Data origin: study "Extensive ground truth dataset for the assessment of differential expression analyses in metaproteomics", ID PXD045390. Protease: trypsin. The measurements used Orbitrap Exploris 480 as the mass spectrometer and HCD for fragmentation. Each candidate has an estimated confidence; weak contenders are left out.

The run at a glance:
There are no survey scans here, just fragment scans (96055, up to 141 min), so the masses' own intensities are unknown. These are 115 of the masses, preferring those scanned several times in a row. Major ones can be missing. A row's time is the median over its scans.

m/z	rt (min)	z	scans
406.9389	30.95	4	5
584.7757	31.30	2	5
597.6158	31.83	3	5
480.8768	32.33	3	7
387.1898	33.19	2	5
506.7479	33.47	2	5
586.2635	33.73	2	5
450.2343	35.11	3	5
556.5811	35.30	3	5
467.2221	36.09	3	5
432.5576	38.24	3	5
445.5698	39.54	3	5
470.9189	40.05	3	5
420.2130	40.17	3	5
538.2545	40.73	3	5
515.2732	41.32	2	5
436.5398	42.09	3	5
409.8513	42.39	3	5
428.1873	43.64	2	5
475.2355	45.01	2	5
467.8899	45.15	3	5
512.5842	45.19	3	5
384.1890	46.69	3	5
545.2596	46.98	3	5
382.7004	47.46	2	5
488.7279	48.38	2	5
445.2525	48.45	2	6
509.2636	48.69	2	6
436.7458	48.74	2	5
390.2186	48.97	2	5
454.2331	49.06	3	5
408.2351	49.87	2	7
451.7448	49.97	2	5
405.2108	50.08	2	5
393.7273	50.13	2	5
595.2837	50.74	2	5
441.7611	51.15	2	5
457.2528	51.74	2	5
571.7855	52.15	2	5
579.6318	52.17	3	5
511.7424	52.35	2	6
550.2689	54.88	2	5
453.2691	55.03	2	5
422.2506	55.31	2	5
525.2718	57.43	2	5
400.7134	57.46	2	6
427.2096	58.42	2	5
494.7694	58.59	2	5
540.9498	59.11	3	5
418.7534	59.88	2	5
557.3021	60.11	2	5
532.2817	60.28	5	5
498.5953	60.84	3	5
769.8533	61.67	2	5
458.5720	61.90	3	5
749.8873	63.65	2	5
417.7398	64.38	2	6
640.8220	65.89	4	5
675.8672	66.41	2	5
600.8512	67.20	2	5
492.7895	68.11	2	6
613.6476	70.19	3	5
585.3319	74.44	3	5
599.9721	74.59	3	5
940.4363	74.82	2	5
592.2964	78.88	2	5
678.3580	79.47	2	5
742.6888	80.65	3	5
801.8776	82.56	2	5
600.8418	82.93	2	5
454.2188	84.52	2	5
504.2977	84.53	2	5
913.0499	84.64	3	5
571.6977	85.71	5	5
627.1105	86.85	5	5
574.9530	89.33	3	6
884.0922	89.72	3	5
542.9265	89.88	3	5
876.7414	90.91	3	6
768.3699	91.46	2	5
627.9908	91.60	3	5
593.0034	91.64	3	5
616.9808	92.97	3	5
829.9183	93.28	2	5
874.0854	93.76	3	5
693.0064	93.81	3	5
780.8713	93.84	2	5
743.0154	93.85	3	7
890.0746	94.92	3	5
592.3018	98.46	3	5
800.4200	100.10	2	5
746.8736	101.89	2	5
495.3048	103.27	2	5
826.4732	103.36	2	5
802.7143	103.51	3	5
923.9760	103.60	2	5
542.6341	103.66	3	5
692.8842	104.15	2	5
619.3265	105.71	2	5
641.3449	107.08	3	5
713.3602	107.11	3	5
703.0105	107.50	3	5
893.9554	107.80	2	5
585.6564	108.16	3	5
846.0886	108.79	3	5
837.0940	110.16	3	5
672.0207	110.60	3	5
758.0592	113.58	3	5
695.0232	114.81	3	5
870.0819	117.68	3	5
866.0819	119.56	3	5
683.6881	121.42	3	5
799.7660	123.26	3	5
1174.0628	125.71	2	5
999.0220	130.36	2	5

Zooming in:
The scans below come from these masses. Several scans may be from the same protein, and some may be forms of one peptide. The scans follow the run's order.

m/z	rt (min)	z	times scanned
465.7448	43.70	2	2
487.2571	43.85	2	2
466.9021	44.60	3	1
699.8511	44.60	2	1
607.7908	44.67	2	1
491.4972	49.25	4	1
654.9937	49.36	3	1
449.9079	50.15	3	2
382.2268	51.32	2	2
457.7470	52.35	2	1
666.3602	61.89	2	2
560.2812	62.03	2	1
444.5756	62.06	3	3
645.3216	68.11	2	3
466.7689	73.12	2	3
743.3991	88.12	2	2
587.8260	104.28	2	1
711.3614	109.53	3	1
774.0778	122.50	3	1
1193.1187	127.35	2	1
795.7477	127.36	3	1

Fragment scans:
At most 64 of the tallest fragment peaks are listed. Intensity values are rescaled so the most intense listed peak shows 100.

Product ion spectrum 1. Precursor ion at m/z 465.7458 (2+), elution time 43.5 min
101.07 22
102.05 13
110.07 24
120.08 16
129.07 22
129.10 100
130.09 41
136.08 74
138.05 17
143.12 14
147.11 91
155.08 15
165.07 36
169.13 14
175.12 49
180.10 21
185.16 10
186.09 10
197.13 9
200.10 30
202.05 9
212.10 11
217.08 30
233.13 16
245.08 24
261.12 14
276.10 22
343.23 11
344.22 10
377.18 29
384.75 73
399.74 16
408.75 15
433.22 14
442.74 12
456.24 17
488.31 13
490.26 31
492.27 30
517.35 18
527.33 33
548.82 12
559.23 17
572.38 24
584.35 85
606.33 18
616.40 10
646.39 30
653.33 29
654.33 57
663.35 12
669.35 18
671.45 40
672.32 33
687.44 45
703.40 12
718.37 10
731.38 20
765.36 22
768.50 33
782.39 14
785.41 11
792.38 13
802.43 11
Annotation: 584.35 y6+; 175.12 y1+; 527.33 y5+; 200.10 b3+; 129.07 b2+; 101.07 a2+; 731.38 y7+; 802.43 y8+
Matches:
- GAAM(+15.99)GPAALR (0.99)

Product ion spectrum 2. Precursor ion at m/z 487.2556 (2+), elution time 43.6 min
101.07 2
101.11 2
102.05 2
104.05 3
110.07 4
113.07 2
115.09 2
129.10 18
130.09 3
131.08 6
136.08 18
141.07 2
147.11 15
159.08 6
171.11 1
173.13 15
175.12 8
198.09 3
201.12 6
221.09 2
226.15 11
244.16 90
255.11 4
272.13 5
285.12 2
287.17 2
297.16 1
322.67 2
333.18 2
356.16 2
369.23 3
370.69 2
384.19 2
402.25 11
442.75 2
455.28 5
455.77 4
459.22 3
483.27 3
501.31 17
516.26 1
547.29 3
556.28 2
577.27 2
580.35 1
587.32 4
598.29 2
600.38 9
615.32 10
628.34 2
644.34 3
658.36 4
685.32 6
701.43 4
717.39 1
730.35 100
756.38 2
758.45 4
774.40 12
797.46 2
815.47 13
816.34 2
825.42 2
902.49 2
Annotation: 730.35 b6+; 244.16 y2+; 129.10 y1-H2O+; 147.11 y1+; 226.15 y2-H2O+; 615.32 b5+; 272.13 b2+; 587.32 y5-H2O+; 255.11 b2-NH3+; 130.09 y1-NH3+; 459.22 internal-PFVD; 598.29 b5-NH3+; 101.11 K immonium; 516.26 b4+
Matches:
- DRPFVDPK (0.80)
- other (0.20)
Probably mixed in: ASGGTVVGAVR/2 at m/z 487.28, with 159.08 b2+; 175.12 y1+; 402.25 y4+; 501.31 y5+; 600.38 y6+; 701.43 y7+; 758.45 y8+; 815.47 y9+

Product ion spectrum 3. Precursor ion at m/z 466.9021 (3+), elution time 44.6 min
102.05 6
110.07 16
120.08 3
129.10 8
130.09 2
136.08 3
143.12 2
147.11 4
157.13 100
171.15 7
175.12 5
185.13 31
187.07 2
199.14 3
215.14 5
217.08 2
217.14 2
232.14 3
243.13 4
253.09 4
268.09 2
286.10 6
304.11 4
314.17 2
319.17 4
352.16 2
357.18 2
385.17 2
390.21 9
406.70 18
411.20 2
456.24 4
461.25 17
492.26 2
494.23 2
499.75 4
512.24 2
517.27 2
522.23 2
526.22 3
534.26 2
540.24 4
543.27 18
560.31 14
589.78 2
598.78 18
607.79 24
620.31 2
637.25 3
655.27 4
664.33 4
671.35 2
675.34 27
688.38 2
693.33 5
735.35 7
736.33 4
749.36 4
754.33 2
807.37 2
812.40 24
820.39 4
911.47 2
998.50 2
Annotation: 157.13 a2+; 185.13 b2+; 675.34 y7+; 812.40 y8+; 607.79 y12++; 406.70 y8++; 598.78 y12-H2O++; 543.27 y11++; 461.25 y5+; 110.07 H immonium; 560.31 y6+; 390.21 y4+; 286.10 internal-ESS-H2O; 102.05 E immonium; 175.12 y1+; 215.14 internal-LE-CO; 253.09 internal-HD; 664.33 y13++; 319.17 y3+; 499.75 y10++; 243.13 internal-LE; 456.24 y9++; 304.11 internal-ESS; 232.14 y2+; 357.18 internal-DVAA; 411.20 b8-H2O++; 314.17 b3+; 911.47 y9+; 534.26 y11-H2O++; 998.50 y10+; 352.16 internal-VHD; 217.08 internal-ES
Matches:
- ALESSVHDVAASGR (0.99)

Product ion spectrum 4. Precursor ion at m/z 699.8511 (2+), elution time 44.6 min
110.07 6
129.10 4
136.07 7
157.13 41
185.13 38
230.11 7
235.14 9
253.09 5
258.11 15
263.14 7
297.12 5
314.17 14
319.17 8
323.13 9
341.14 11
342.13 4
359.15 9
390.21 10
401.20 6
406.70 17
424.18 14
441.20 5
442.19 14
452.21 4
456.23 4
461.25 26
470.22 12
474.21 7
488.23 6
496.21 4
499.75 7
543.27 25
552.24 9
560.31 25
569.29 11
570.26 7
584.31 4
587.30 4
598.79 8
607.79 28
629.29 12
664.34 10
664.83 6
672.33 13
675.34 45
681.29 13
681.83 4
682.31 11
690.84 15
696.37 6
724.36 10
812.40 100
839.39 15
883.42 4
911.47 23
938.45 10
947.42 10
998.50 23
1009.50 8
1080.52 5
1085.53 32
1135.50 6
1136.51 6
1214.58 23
The same neutral mass as scan 3, in a different charge state and at about the same time. The peaks in common include scan 3's y8+, y8++, y9+, y10+, y10++, y11++, y12++ and y13++.
Annotation: 812.40 y8+; 675.34 y7+; 157.13 a2+; 185.13 b2+; 1085.53 y11+; 607.79 y12++; 461.25 y5+; 560.31 y6+; 543.27 y11++; 1214.58 y12+; 911.47 y9+; 998.50 y10+; 406.70 y8++; 690.84 prec-H2O++; 839.39 b8+; 314.17 b3+; 470.22 b5-H2O+; 569.29 b6-H2O+; 724.36 b7+; 664.34 y13++; 938.45 b9+; 390.21 y4+; 319.17 y3+; 598.79 y12-H2O++; 1009.50 b10+; 230.11 internal-AAS; 499.75 y10++; 110.07 H immonium; 696.37 a7+; 401.20 b4+; 488.23 b5+; 253.09 internal-HD; 1080.52 b11+; 587.30 b6+
Matches:
- ALESSVHDVAASGR (0.99)

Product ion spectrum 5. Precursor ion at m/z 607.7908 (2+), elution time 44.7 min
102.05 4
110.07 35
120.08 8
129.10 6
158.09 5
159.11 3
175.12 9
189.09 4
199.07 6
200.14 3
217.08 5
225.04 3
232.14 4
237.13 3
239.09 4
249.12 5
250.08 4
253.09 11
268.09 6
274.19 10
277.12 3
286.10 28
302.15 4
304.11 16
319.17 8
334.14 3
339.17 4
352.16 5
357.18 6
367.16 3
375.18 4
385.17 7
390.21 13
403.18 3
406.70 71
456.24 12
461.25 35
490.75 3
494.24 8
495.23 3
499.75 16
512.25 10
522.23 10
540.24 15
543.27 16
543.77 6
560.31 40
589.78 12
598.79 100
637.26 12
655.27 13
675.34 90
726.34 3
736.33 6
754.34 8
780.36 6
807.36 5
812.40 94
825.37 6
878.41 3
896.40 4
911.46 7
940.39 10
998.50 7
Against scan 3, the neutral mass is about 184.12 Da lighter. The peaks in common include scan 3's y7+, y8+, y8++, y9+, y9++, y10+, y10++ and y11++.
Annotation: 598.79 prec-H2O++; 812.40 y8+; 675.34 y7+; 406.70 y8++; 560.31 y6+; 110.07 H immonium; 461.25 y5+; 286.10 b3-H2O+; 304.11 b3+; 499.75 y10++; 543.27 y11++; 540.24 b5+; 390.21 y4+; 655.27 b6+; 637.26 b6-H2O+; 456.24 y9++; 253.09 internal-HD; 522.23 b5-H2O+; 512.25 a5+; 175.12 y1+; 319.17 y3+; 754.34 b7+; 998.50 y10+; 385.17 b4-H2O+; 911.46 y9+; 357.18 internal-DVAA; 736.33 b7-H2O+; 199.07 b2-H2O+; 825.37 b8+; 352.16 internal-VHD; 158.09 y1-NH3+; 807.36 b8-H2O+; 217.08 b2+; 302.15 y3-NH3+; 375.18 a4+; 232.14 y2+; 102.05 a1+; 189.09 a2+; 726.34 a7+; 403.18 b4+; 237.13 internal-VH; 490.75 y10-H2O++
Matches:
- ESSVHDVAASGR (0.99)

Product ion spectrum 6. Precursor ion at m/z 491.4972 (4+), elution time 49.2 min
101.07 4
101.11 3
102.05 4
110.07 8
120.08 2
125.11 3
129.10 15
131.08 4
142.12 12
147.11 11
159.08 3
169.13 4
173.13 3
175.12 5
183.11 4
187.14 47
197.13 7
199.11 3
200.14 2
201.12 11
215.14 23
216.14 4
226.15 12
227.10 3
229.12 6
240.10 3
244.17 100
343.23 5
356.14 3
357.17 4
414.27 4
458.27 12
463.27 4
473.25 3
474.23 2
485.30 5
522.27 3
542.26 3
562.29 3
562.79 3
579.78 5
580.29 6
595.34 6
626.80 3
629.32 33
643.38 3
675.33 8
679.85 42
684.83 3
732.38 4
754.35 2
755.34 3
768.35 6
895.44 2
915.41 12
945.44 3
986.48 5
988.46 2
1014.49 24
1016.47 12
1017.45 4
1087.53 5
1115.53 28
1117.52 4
Annotation: 458.27 y4+; 201.12 a2+; 110.07 H immonium; 675.33 y11++; 595.34 y5+; 229.12 b2+; 175.12 y1+; 102.05 E immonium; 357.17 b3+; 101.07 Q immonium; 732.38 y6+; 562.79 y9++ iso1; 684.83 b12++; 626.80 y10++; 562.29 y9++; 754.35 y13++; 895.44 y7+
Matches:
- VEQVGTPEEVYHHPVSR (0.90)

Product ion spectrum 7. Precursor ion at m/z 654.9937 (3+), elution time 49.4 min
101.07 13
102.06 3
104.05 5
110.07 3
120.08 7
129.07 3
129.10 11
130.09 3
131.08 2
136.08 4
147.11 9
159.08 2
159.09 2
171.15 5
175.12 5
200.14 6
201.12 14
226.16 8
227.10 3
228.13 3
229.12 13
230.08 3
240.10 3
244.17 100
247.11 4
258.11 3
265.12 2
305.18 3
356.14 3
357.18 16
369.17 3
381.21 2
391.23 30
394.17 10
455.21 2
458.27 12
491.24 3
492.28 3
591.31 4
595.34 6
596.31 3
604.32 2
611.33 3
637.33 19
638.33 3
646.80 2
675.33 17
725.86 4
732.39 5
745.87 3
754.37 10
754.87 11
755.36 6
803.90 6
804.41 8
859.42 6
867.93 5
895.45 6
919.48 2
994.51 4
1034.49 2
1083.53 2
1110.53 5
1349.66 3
The same neutral mass as scan 6, at another charge and at about the same time. Recurring here: scan 6's b3+, y1+, y4+, y5+, y6+, y7+, y11++ and y13++.
Annotation: 675.33 y11++; 357.18 b3+; 201.12 a2+; 101.07 Q immonium; 229.12 b2+; 458.27 y4+; 754.87 y13++ iso1; 754.37 y13++; 595.34 y5+; 895.45 y7+; 803.90 y14++; 859.42 y15-NH3++; 732.39 y6+; 175.12 y1+; 867.93 y15++; 994.51 y8+; 136.08 Y immonium; 725.86 y12++; 102.06 E immonium; 1349.66 y11+; 110.07 H immonium; 356.14 internal-PEE; 455.21 internal-PEEV
Matches:
- VEQVGTPEEVYHHPVSR (0.99)

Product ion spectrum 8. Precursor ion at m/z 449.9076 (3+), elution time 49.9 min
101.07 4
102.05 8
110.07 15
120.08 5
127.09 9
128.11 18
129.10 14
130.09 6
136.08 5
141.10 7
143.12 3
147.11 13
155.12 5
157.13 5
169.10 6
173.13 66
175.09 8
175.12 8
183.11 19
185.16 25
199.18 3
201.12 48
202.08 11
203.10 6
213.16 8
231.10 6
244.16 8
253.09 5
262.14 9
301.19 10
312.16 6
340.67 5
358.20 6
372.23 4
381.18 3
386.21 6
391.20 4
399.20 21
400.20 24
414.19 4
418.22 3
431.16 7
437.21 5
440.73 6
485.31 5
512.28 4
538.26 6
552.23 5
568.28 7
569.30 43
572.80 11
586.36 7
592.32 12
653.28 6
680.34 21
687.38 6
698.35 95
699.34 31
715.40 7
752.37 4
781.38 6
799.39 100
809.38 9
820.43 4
Annotation: 185.16 a2+; 110.07 H immonium; 129.10 y1-H2O+; 147.11 y1+; 592.32 y5+; 244.16 y2+; 213.16 b2+; 568.28 y10++; 130.09 y1-NH3+; 820.43 y7+
Matches:
- IVPAM(+15.99)DLPNHPK (0.90)

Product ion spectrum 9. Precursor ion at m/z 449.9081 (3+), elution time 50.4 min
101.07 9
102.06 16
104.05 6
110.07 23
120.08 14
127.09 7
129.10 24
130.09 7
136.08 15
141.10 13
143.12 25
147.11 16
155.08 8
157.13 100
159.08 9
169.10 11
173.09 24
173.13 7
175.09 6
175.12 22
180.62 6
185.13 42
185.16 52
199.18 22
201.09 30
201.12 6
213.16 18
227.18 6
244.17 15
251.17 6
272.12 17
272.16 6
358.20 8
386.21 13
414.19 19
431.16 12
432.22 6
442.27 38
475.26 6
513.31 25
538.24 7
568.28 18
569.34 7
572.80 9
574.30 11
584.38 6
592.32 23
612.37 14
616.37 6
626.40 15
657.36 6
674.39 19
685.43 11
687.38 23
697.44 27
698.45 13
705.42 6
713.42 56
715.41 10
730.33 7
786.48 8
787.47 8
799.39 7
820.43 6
Same precursor as scan 8. Recurring here: that scan's b2+, y1+, y2+, y5+, y7+ and y10++.
Annotation: 185.16 a2+; 129.10 y1-H2O+; 110.07 H immonium; 592.32 y5+; 213.16 b2+; 568.28 y10++; 147.11 y1+; 244.17 y2+; 130.09 y1-NH3+; 104.05 M immonium; 820.43 y7+
Matches:
- IVPAM(+15.99)DLPNHPK (0.99)
Probably mixed in: AEALAPAVR/2 at m/z 449.26, with 175.12 y1+; 201.09 b2+; 272.12 b3+; 442.27 y4+; 513.31 y5+; 626.40 y6+; 697.44 y7+

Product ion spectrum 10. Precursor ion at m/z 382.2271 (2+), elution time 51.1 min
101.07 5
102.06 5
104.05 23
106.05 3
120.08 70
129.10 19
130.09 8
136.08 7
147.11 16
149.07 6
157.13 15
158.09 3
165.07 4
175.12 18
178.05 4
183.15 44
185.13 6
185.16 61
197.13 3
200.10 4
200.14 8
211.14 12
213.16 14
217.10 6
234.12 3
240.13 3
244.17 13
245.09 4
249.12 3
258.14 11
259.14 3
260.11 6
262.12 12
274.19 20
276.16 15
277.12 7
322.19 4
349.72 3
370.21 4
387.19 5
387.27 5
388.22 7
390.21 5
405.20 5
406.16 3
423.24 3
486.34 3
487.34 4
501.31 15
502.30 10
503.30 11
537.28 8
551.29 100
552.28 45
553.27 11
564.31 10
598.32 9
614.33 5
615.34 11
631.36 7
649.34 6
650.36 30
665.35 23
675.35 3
Annotation: 551.29 y5+; 120.08 F immonium; 185.16 a2+; 650.36 y6+; 175.12 y1+; 213.16 b2+; 423.24 y3+; 259.14 y2-NH3+; 158.09 y1-NH3+
Matches:
- IVGAFTR (0.80)
- other (0.20)

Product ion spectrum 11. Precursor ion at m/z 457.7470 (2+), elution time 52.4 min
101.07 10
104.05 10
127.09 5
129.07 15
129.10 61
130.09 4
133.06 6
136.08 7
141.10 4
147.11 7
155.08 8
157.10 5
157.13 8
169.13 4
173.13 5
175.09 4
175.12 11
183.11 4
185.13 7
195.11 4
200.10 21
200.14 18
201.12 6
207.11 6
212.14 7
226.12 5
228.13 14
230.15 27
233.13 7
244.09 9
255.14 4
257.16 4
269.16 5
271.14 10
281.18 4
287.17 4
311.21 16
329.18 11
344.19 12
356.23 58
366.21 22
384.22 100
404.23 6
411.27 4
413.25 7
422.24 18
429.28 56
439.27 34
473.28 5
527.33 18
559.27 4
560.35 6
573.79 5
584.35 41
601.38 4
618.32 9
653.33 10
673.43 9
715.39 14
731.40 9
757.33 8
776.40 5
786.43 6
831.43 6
Against scan 1, this peptide measures about 16.00 Da lighter. The peaks in common include scan 1's b2+, b3+, y1+, y5+ and y6+. Moved by the same mass: that scan's y7+ to 715.39, y8+ to 786.43.
Annotation: 584.35 y6+; 200.10 b3+; 527.33 y5+; 129.07 b2+; 715.39 y7+; 175.12 y1+; 104.05 M immonium; 101.07 a2+; 413.25 y4-NH3+; 786.43 y8+
Matches:
- GAAMGPAALR (0.99)
Probably mixed in: NITDVDDKINAR/3 at m/z 458.57, with 228.13 b2+; 329.18 b3+; 473.28 y4+; 601.38 y5+; 831.43 y7+

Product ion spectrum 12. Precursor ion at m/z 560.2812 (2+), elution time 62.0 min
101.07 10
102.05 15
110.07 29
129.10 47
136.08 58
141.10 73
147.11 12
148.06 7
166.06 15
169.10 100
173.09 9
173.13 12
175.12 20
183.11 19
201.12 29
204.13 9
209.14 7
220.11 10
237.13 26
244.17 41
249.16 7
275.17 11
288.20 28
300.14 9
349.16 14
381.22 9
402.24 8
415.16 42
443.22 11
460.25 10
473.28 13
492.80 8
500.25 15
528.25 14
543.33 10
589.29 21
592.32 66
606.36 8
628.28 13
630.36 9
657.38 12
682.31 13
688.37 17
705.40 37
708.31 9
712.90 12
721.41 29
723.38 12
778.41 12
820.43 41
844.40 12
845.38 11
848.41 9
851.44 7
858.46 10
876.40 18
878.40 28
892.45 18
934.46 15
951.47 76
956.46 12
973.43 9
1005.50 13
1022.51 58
Relative to scan 8, this peptide measures about 228.15 Da lighter. The peaks in common include scan 8's y1+, y2+, y5+ and y7+.
Annotation: 169.10 b2+; 951.47 y8+; 141.10 a2+; 592.32 y5+; 1022.51 y9+; 129.10 y1-H2O+; 415.16 b4+; 820.43 y7+; 244.17 y2+; 705.40 y6+; 110.07 H immonium; 876.40 b8+; 500.25 a5+; 528.25 b5+; 349.16 internal-PNH; 147.11 y1+; 381.22 y3+; 848.41 a8+; 300.14 b3+
Matches:
- PAMDLPNHPK (0.99)

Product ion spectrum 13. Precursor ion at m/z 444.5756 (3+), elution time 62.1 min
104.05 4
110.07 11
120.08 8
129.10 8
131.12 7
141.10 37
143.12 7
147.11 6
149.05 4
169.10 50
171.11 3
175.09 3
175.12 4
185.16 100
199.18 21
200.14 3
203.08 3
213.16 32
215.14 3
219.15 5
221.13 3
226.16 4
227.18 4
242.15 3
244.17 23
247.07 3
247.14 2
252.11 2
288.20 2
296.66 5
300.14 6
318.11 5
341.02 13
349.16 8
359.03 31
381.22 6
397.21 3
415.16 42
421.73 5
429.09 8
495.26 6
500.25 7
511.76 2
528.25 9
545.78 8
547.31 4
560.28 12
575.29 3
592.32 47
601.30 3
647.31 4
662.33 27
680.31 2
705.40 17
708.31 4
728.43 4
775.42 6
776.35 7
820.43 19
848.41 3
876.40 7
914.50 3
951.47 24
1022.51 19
Against scan 8, the neutral mass is about 16.00 Da lighter. The peaks in common include that scan's b2+, y1+, y2+, y5+ and y7+. Moved by the same mass, divided by the ion's charge: scan 8's y10++ to 560.28.
Annotation: 185.16 a2+; 169.10 internal-PA; 592.32 y5+; 415.16 internal-PAMD; 141.10 internal-PA-CO; 213.16 b2+; 951.47 y8+; 244.17 y2+; 820.43 y7+; 1022.51 y9+; 705.40 y6+; 560.28 y10++; 110.07 H immonium; 528.25 internal-PAMDL; 349.16 internal-PNH; 129.10 y1-H2O+; 147.11 y1+; 300.14 internal-PAM; 495.26 y4+; 381.22 y3+; 296.66 y5++; 318.11 internal-AMD; 104.05 M immonium; 226.16 y2-H2O+; 575.29 y5-NH3+; 175.09 internal-AM-CO; 247.07 internal-MD; 601.30 y11-NH3++; 203.08 internal-AM; 511.76 y9++; 252.11 internal-NH
Matches:
- IVPAMDLPNHPK (0.99)

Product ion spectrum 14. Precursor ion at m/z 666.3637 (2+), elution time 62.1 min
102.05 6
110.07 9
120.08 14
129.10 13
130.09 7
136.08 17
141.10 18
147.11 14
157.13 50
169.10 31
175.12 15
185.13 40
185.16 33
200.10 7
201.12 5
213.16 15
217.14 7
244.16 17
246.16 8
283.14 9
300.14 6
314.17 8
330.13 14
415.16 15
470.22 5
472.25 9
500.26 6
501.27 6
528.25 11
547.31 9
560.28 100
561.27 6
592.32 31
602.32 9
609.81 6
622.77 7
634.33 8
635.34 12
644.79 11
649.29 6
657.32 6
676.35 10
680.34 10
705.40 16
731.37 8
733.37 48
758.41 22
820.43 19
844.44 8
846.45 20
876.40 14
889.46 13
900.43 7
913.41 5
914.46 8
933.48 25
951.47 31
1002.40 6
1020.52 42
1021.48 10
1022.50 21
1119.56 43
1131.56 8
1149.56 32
The same neutral mass as scan 13, at another charge and at about the same time. Shared peaks include scan 13's y1+, y2+, y5+, y6+, y7+, y8+, y9+ and y10++.
Annotation: 560.28 y10++; 1119.56 y10+; 185.16 a2+; 592.32 y5+; 951.47 y8+; 933.48 b9-H2O+; 1022.50 y9+; 820.43 y7+; 244.16 y2+; 705.40 y6+; 213.16 b2+; 415.16 internal-PAMD; 147.11 y1+; 129.10 y1-H2O+; 528.25 internal-PAMDL; 110.07 H immonium; 130.09 y1-NH3+; 300.14 internal-PAM
Matches:
- IVPAMDLPNHPK (0.99)
Probably mixed in: ALESSLGEAETVK/2 at m/z 667.35, with 185.13 b2+; 314.17 b3+; 547.31 y5+; 676.35 y6+; 733.37 y7+; 846.45 y8+; 1020.52 y10+; 1149.56 y11+

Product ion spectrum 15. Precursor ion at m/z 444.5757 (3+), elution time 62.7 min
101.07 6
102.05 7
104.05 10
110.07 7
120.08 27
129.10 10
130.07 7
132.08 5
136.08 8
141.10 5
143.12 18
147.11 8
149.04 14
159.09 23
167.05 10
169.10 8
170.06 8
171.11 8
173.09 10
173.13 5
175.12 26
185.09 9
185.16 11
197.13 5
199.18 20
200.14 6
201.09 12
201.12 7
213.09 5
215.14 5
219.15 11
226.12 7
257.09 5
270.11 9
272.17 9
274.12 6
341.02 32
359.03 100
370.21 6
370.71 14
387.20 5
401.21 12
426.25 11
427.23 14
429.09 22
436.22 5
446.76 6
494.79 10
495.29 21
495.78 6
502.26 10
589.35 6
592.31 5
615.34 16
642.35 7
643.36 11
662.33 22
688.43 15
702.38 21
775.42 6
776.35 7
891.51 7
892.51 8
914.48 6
Annotation: 185.16 a2+; 129.10 y1-H2O+; 104.05 M immonium; 147.11 y1+; 110.07 H immonium; 592.31 y5+
Matches:
- IVPAMDLPNHPK (0.60)
- other (0.40)

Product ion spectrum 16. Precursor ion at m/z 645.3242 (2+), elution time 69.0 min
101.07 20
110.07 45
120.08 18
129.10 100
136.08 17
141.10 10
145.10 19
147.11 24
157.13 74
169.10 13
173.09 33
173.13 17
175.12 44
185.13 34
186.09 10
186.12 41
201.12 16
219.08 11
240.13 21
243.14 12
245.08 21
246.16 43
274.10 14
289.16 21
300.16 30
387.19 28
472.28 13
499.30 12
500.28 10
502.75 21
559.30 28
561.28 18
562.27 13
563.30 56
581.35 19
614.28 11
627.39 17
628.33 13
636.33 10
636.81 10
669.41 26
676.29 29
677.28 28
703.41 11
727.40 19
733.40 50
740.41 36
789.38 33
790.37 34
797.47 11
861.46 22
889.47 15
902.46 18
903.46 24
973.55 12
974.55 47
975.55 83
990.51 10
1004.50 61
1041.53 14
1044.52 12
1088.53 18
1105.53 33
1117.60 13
Annotation: 157.13 a2+; 563.30 y5+; 733.40 y7+; 175.12 y1+; 185.13 b2+; 1105.53 y10+; 300.16 b3+; 669.41 y7-CH4SO+; 861.46 y8+; 101.07 Q immonium; 1041.53 y10-CH4SO+; 499.30 y5-CH4SO+; 614.28 b6+; 636.81 prec-NH3++; 990.51 y9+
Matches:
- AIDEQGIGAIM(+15.99)R (0.90)

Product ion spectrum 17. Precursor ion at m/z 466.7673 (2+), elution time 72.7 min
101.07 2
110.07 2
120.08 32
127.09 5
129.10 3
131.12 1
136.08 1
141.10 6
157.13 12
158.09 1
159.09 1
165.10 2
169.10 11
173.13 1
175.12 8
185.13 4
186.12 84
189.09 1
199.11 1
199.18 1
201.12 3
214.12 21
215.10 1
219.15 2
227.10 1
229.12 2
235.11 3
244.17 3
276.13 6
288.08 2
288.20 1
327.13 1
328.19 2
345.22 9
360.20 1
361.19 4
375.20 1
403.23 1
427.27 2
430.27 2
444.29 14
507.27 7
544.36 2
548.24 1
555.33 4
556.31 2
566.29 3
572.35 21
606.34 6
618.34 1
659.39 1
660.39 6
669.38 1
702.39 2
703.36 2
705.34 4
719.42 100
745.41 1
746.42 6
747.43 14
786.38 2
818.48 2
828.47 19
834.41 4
Annotation: 719.42 y6+; 186.12 a2+; 120.08 F immonium; 214.12 b2+; 572.35 y5+; 444.29 y4+; 345.22 y3+; 175.12 y1+; 276.13 internal-FQ; 361.19 b3+; 555.33 y5-NH3+; 702.39 y6-NH3+; 101.07 Q immonium; 427.27 y4-NH3+; 288.20 y2+; 158.09 y1-NH3+; 375.20 internal-VFQ
Matches:
- NVFQVGIR (0.99)

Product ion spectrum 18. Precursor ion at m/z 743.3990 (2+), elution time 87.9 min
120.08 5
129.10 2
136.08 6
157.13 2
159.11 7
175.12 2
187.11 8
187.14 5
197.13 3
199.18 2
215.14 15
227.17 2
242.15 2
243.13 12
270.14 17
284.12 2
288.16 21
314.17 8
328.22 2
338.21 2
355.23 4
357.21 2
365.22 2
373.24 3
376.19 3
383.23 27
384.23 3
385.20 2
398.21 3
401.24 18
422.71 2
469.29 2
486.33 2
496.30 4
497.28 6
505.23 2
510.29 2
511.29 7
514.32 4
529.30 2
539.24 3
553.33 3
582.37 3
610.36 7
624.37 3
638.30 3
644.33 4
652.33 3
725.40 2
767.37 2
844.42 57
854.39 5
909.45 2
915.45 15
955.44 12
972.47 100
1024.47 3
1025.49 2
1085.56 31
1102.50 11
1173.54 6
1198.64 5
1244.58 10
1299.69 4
Annotation: 972.47 y10+; 844.42 y8+; 1085.56 y11+; 383.23 b4-H2O+; 288.16 b3+; 401.24 b4+; 270.14 b3-H2O+; 215.14 internal-TL; 915.45 y9+; 187.11 b2+; 159.11 a2+; 1198.64 y12+; 187.14 internal-TL-CO; 1299.69 y13+; 355.23 internal-LIGA; 514.32 b5+; 373.24 a4+; 197.13 internal-TL-H2O; 376.19 y4+; 553.33 b6-H2O+; 624.37 b7-H2O+; 505.23 y5+; 422.71 y8++; 328.22 internal-TLI; 199.18 internal-LI-CO; 486.33 a5+; 175.12 y1+; 242.15 internal-IGA; 227.17 internal-LI
Matches:
- SVTLIGAPLEEGSGR (0.99)
Probably mixed in: LEAAFTSDLGGYDK/2 at m/z 743.86, with 243.13 b2+; 314.17 b3+; 539.24 y5+; 652.33 y6+; 854.39 y8+; 955.44 y9+; 1102.50 y10+; 1173.54 y11+; 1244.58 y12+

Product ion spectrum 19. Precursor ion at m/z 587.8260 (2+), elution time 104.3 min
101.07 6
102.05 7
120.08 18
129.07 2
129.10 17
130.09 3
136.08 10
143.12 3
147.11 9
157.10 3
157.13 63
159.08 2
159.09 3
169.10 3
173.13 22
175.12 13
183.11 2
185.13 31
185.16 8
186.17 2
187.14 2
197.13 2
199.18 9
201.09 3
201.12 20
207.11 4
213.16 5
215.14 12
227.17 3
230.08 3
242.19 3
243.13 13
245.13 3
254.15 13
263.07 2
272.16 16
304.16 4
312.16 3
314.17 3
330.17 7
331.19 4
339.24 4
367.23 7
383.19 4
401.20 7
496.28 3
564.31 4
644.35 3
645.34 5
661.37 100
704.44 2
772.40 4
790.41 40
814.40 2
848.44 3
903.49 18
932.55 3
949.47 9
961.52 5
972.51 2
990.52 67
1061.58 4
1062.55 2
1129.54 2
Annotation: 661.37 y5+; 990.52 y8+; 157.13 a2+; 790.41 y6+; 185.13 b2+; 173.13 internal-LS-CO; 201.12 internal-LS; 903.49 y7+; 120.08 F immonium; 272.16 b3+; 243.13 internal-LE; 175.12 y1+; 254.15 b3-H2O+; 215.14 internal-LE-CO; 367.23 b4-H2O+; 102.05 E immonium; 330.17 internal-SLE; 564.31 y4+; 304.16 y2+; 772.40 y6-H2O+; 331.19 y5++; 312.16 internal-SLE-H2O; 496.28 b5-H2O+; 245.13 internal-PF; 183.11 internal-LS-H2O
Matches:
- ALSLEPFLER (0.99)

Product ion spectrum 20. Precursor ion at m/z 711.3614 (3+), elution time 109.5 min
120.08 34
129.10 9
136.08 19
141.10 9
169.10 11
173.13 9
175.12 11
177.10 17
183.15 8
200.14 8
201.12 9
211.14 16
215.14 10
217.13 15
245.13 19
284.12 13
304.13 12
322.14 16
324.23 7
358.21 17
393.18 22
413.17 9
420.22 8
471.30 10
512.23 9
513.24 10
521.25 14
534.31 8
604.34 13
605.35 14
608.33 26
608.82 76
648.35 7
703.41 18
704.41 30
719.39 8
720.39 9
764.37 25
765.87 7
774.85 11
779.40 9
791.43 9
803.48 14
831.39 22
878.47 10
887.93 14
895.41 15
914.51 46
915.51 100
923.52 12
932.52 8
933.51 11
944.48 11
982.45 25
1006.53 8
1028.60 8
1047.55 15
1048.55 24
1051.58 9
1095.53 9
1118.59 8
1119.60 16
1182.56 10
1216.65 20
Annotation: 120.08 F immonium; 982.45 y10+; 764.37 y8+; 831.39 y17++; 245.13 b2+; 358.21 b3+; 217.13 a2+; 895.41 y9+; 521.25 y5+; 887.93 y18++; 774.85 y16++; 944.48 y19++; 175.12 y1+; 471.30 b4+; 1182.56 y12+; 1095.53 y11+; 324.23 internal-PLI
Matches:
- FPLILGGDHSLSMGSVSGMAR (0.99)

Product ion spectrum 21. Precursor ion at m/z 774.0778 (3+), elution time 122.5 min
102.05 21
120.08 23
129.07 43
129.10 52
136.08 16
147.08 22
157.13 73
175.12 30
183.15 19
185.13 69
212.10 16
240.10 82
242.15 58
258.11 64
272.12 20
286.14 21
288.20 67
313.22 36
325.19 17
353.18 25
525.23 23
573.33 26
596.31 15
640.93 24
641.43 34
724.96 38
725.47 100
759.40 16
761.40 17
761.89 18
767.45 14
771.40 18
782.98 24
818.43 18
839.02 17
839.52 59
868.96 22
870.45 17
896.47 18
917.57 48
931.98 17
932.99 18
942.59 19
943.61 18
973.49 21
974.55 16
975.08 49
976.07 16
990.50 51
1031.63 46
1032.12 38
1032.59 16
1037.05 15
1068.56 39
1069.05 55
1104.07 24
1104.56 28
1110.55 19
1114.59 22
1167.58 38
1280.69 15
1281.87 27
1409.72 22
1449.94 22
Annotation: 157.13 a2+; 185.13 b2+; 288.20 y2+; 242.15 b3+; 990.50 y18++; 1068.56 y20++; 1167.58 y11+; 175.12 y1+; 573.33 y5+; 1104.07 y21++; 868.96 y16++; 1409.72 y13+; 286.14 internal-DVA; 973.49 y9+; 102.05 E immonium; 272.12 internal-GVD; 1110.55 y10+; 818.43 y15++; 761.89 y14++; 932.99 y17++; 759.40 y7+
Matches:
- IAGVDQTLIELGHDVADIGDLR (0.50)
- IAGVDQTLIELGHDVADLGDLR (0.50)
Leucine and isoleucine cannot be told apart here.

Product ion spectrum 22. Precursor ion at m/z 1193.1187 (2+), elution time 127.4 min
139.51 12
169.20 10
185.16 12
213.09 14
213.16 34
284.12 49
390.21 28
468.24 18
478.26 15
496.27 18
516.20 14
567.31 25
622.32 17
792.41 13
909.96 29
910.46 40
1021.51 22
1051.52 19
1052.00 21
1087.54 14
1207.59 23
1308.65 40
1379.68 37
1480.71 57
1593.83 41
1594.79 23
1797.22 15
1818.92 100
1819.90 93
Annotation: 1818.92 y18+; 1480.71 y14+; 284.12 internal-APD; 1593.83 y15+; 910.46 y18++ iso1; 1308.65 y12+; 1379.68 y13+; 213.16 b2+; 909.96 y18++; 390.21 y4+; 567.31 b6+; 1207.59 y11+; 1051.52 y21++; 496.27 b5+; 478.26 b5-H2O+; 213.09 internal-PD; 792.41 b9+; 185.16 a2+
Matches:
- LVAPDAPGALTATADFIEELGASR (0.90)

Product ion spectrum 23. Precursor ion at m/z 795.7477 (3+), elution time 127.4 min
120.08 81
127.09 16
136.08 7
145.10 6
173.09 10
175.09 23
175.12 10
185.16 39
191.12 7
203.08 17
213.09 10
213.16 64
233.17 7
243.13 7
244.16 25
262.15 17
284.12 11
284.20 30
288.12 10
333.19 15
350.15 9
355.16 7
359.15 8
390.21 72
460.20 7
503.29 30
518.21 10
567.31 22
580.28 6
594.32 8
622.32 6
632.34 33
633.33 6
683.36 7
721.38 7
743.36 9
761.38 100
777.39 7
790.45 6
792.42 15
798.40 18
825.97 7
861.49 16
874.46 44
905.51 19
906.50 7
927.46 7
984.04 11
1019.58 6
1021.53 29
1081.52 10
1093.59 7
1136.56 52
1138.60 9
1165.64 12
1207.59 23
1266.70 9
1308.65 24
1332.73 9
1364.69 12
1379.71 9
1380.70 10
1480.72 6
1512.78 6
The same neutral mass as scan 22, in a different charge state and at about the same time. Shared peaks include scan 22's b2+, b6+, b9+, y4+, y11+, y12+ and y14+.
Annotation: 761.38 y7+; 120.08 F immonium; 390.21 y4+; 213.16 b2+; 1136.56 y10+; 874.46 y8+; 185.16 a2+; 632.34 y6+; 284.20 b3+; 503.29 y5+; 1021.53 y9+; 1308.65 y12+; 1207.59 y11+; 567.31 b6+; 905.51 b10+; 262.15 y2+; 792.42 b9+; 333.19 y3+; 1364.69 b15+; 284.12 internal-APD; 175.12 y1+; 288.12 internal-TAD; 213.09 internal-PD; 173.09 internal-TA; 743.36 y7-H2O+; 359.15 internal-ATAD; 243.13 internal-IE; 355.16 internal-APDA; 721.38 b8+; 145.10 internal-TA-CO; 1480.72 y14+
Matches:
- LVAPDAPGALTATADFIEELGASR (0.99)

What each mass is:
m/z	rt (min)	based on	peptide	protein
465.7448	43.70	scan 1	GAAM(+15.99)GPAALR	arcA
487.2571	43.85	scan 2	DRPFVDPK (uncertain)	arcA, if the peptide is right
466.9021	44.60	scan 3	ALESSVHDVAASGR	arcA
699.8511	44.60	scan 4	ALESSVHDVAASGR	arcA
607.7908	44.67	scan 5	ESSVHDVAASGR	arcA
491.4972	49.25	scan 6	VEQVGTPEEVYHHPVSR	ugpC1
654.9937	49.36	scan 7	VEQVGTPEEVYHHPVSR	ugpC1
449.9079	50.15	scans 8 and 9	IVPAM(+15.99)DLPNHPK	arcA
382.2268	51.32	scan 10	IVGAFTR (uncertain)	arcA, if the peptide is right
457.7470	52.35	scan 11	GAAMGPAALR	arcA
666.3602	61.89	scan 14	IVPAMDLPNHPK	arcA
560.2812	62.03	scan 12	PAMDLPNHPK	arcA
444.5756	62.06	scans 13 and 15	IVPAMDLPNHPK	arcA
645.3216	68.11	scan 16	AIDEQGIGAIM(+15.99)R	arcA
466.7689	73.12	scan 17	NVFQVGIR	arcA
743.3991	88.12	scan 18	SVTLIGAPLEEGSGR	arcA
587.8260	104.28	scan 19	ALSLEPFLER	ugpC1
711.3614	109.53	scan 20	FPLILGGDHSLSMGSVSGMAR	arcA
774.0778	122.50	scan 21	IAGVDQTLIELGHDVADIGDLR (I or L uncertain)	arcA
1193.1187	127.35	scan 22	LVAPDAPGALTATADFIEELGASR	ugpC1
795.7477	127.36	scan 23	LVAPDAPGALTATADFIEELGASR	ugpC1

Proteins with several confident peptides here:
- Scans 1, 3, 4, 5, 8, 9, 11, 12, 13, 14, 16, 17, 18, 20 and 21: 10 peptides of Arginase (arcA, Q1MB14, Rhizobium johnstonii). These scans cover residues 7-21, 23-66, 79-113, 173-180 and 202-213 of its 311 residues. Scans 2, 10 and 15 may belong here too.
- Scans 6, 7, 19, 22 and 23: 3 peptides of sn-glycerol-3-phosphate import ATP-binding protein UgpC 1 (ugpC1, Q1MCN6, Rhizobium johnstonii). These scans cover residues 120-129, 212-228 and 286-309 of its 369 residues.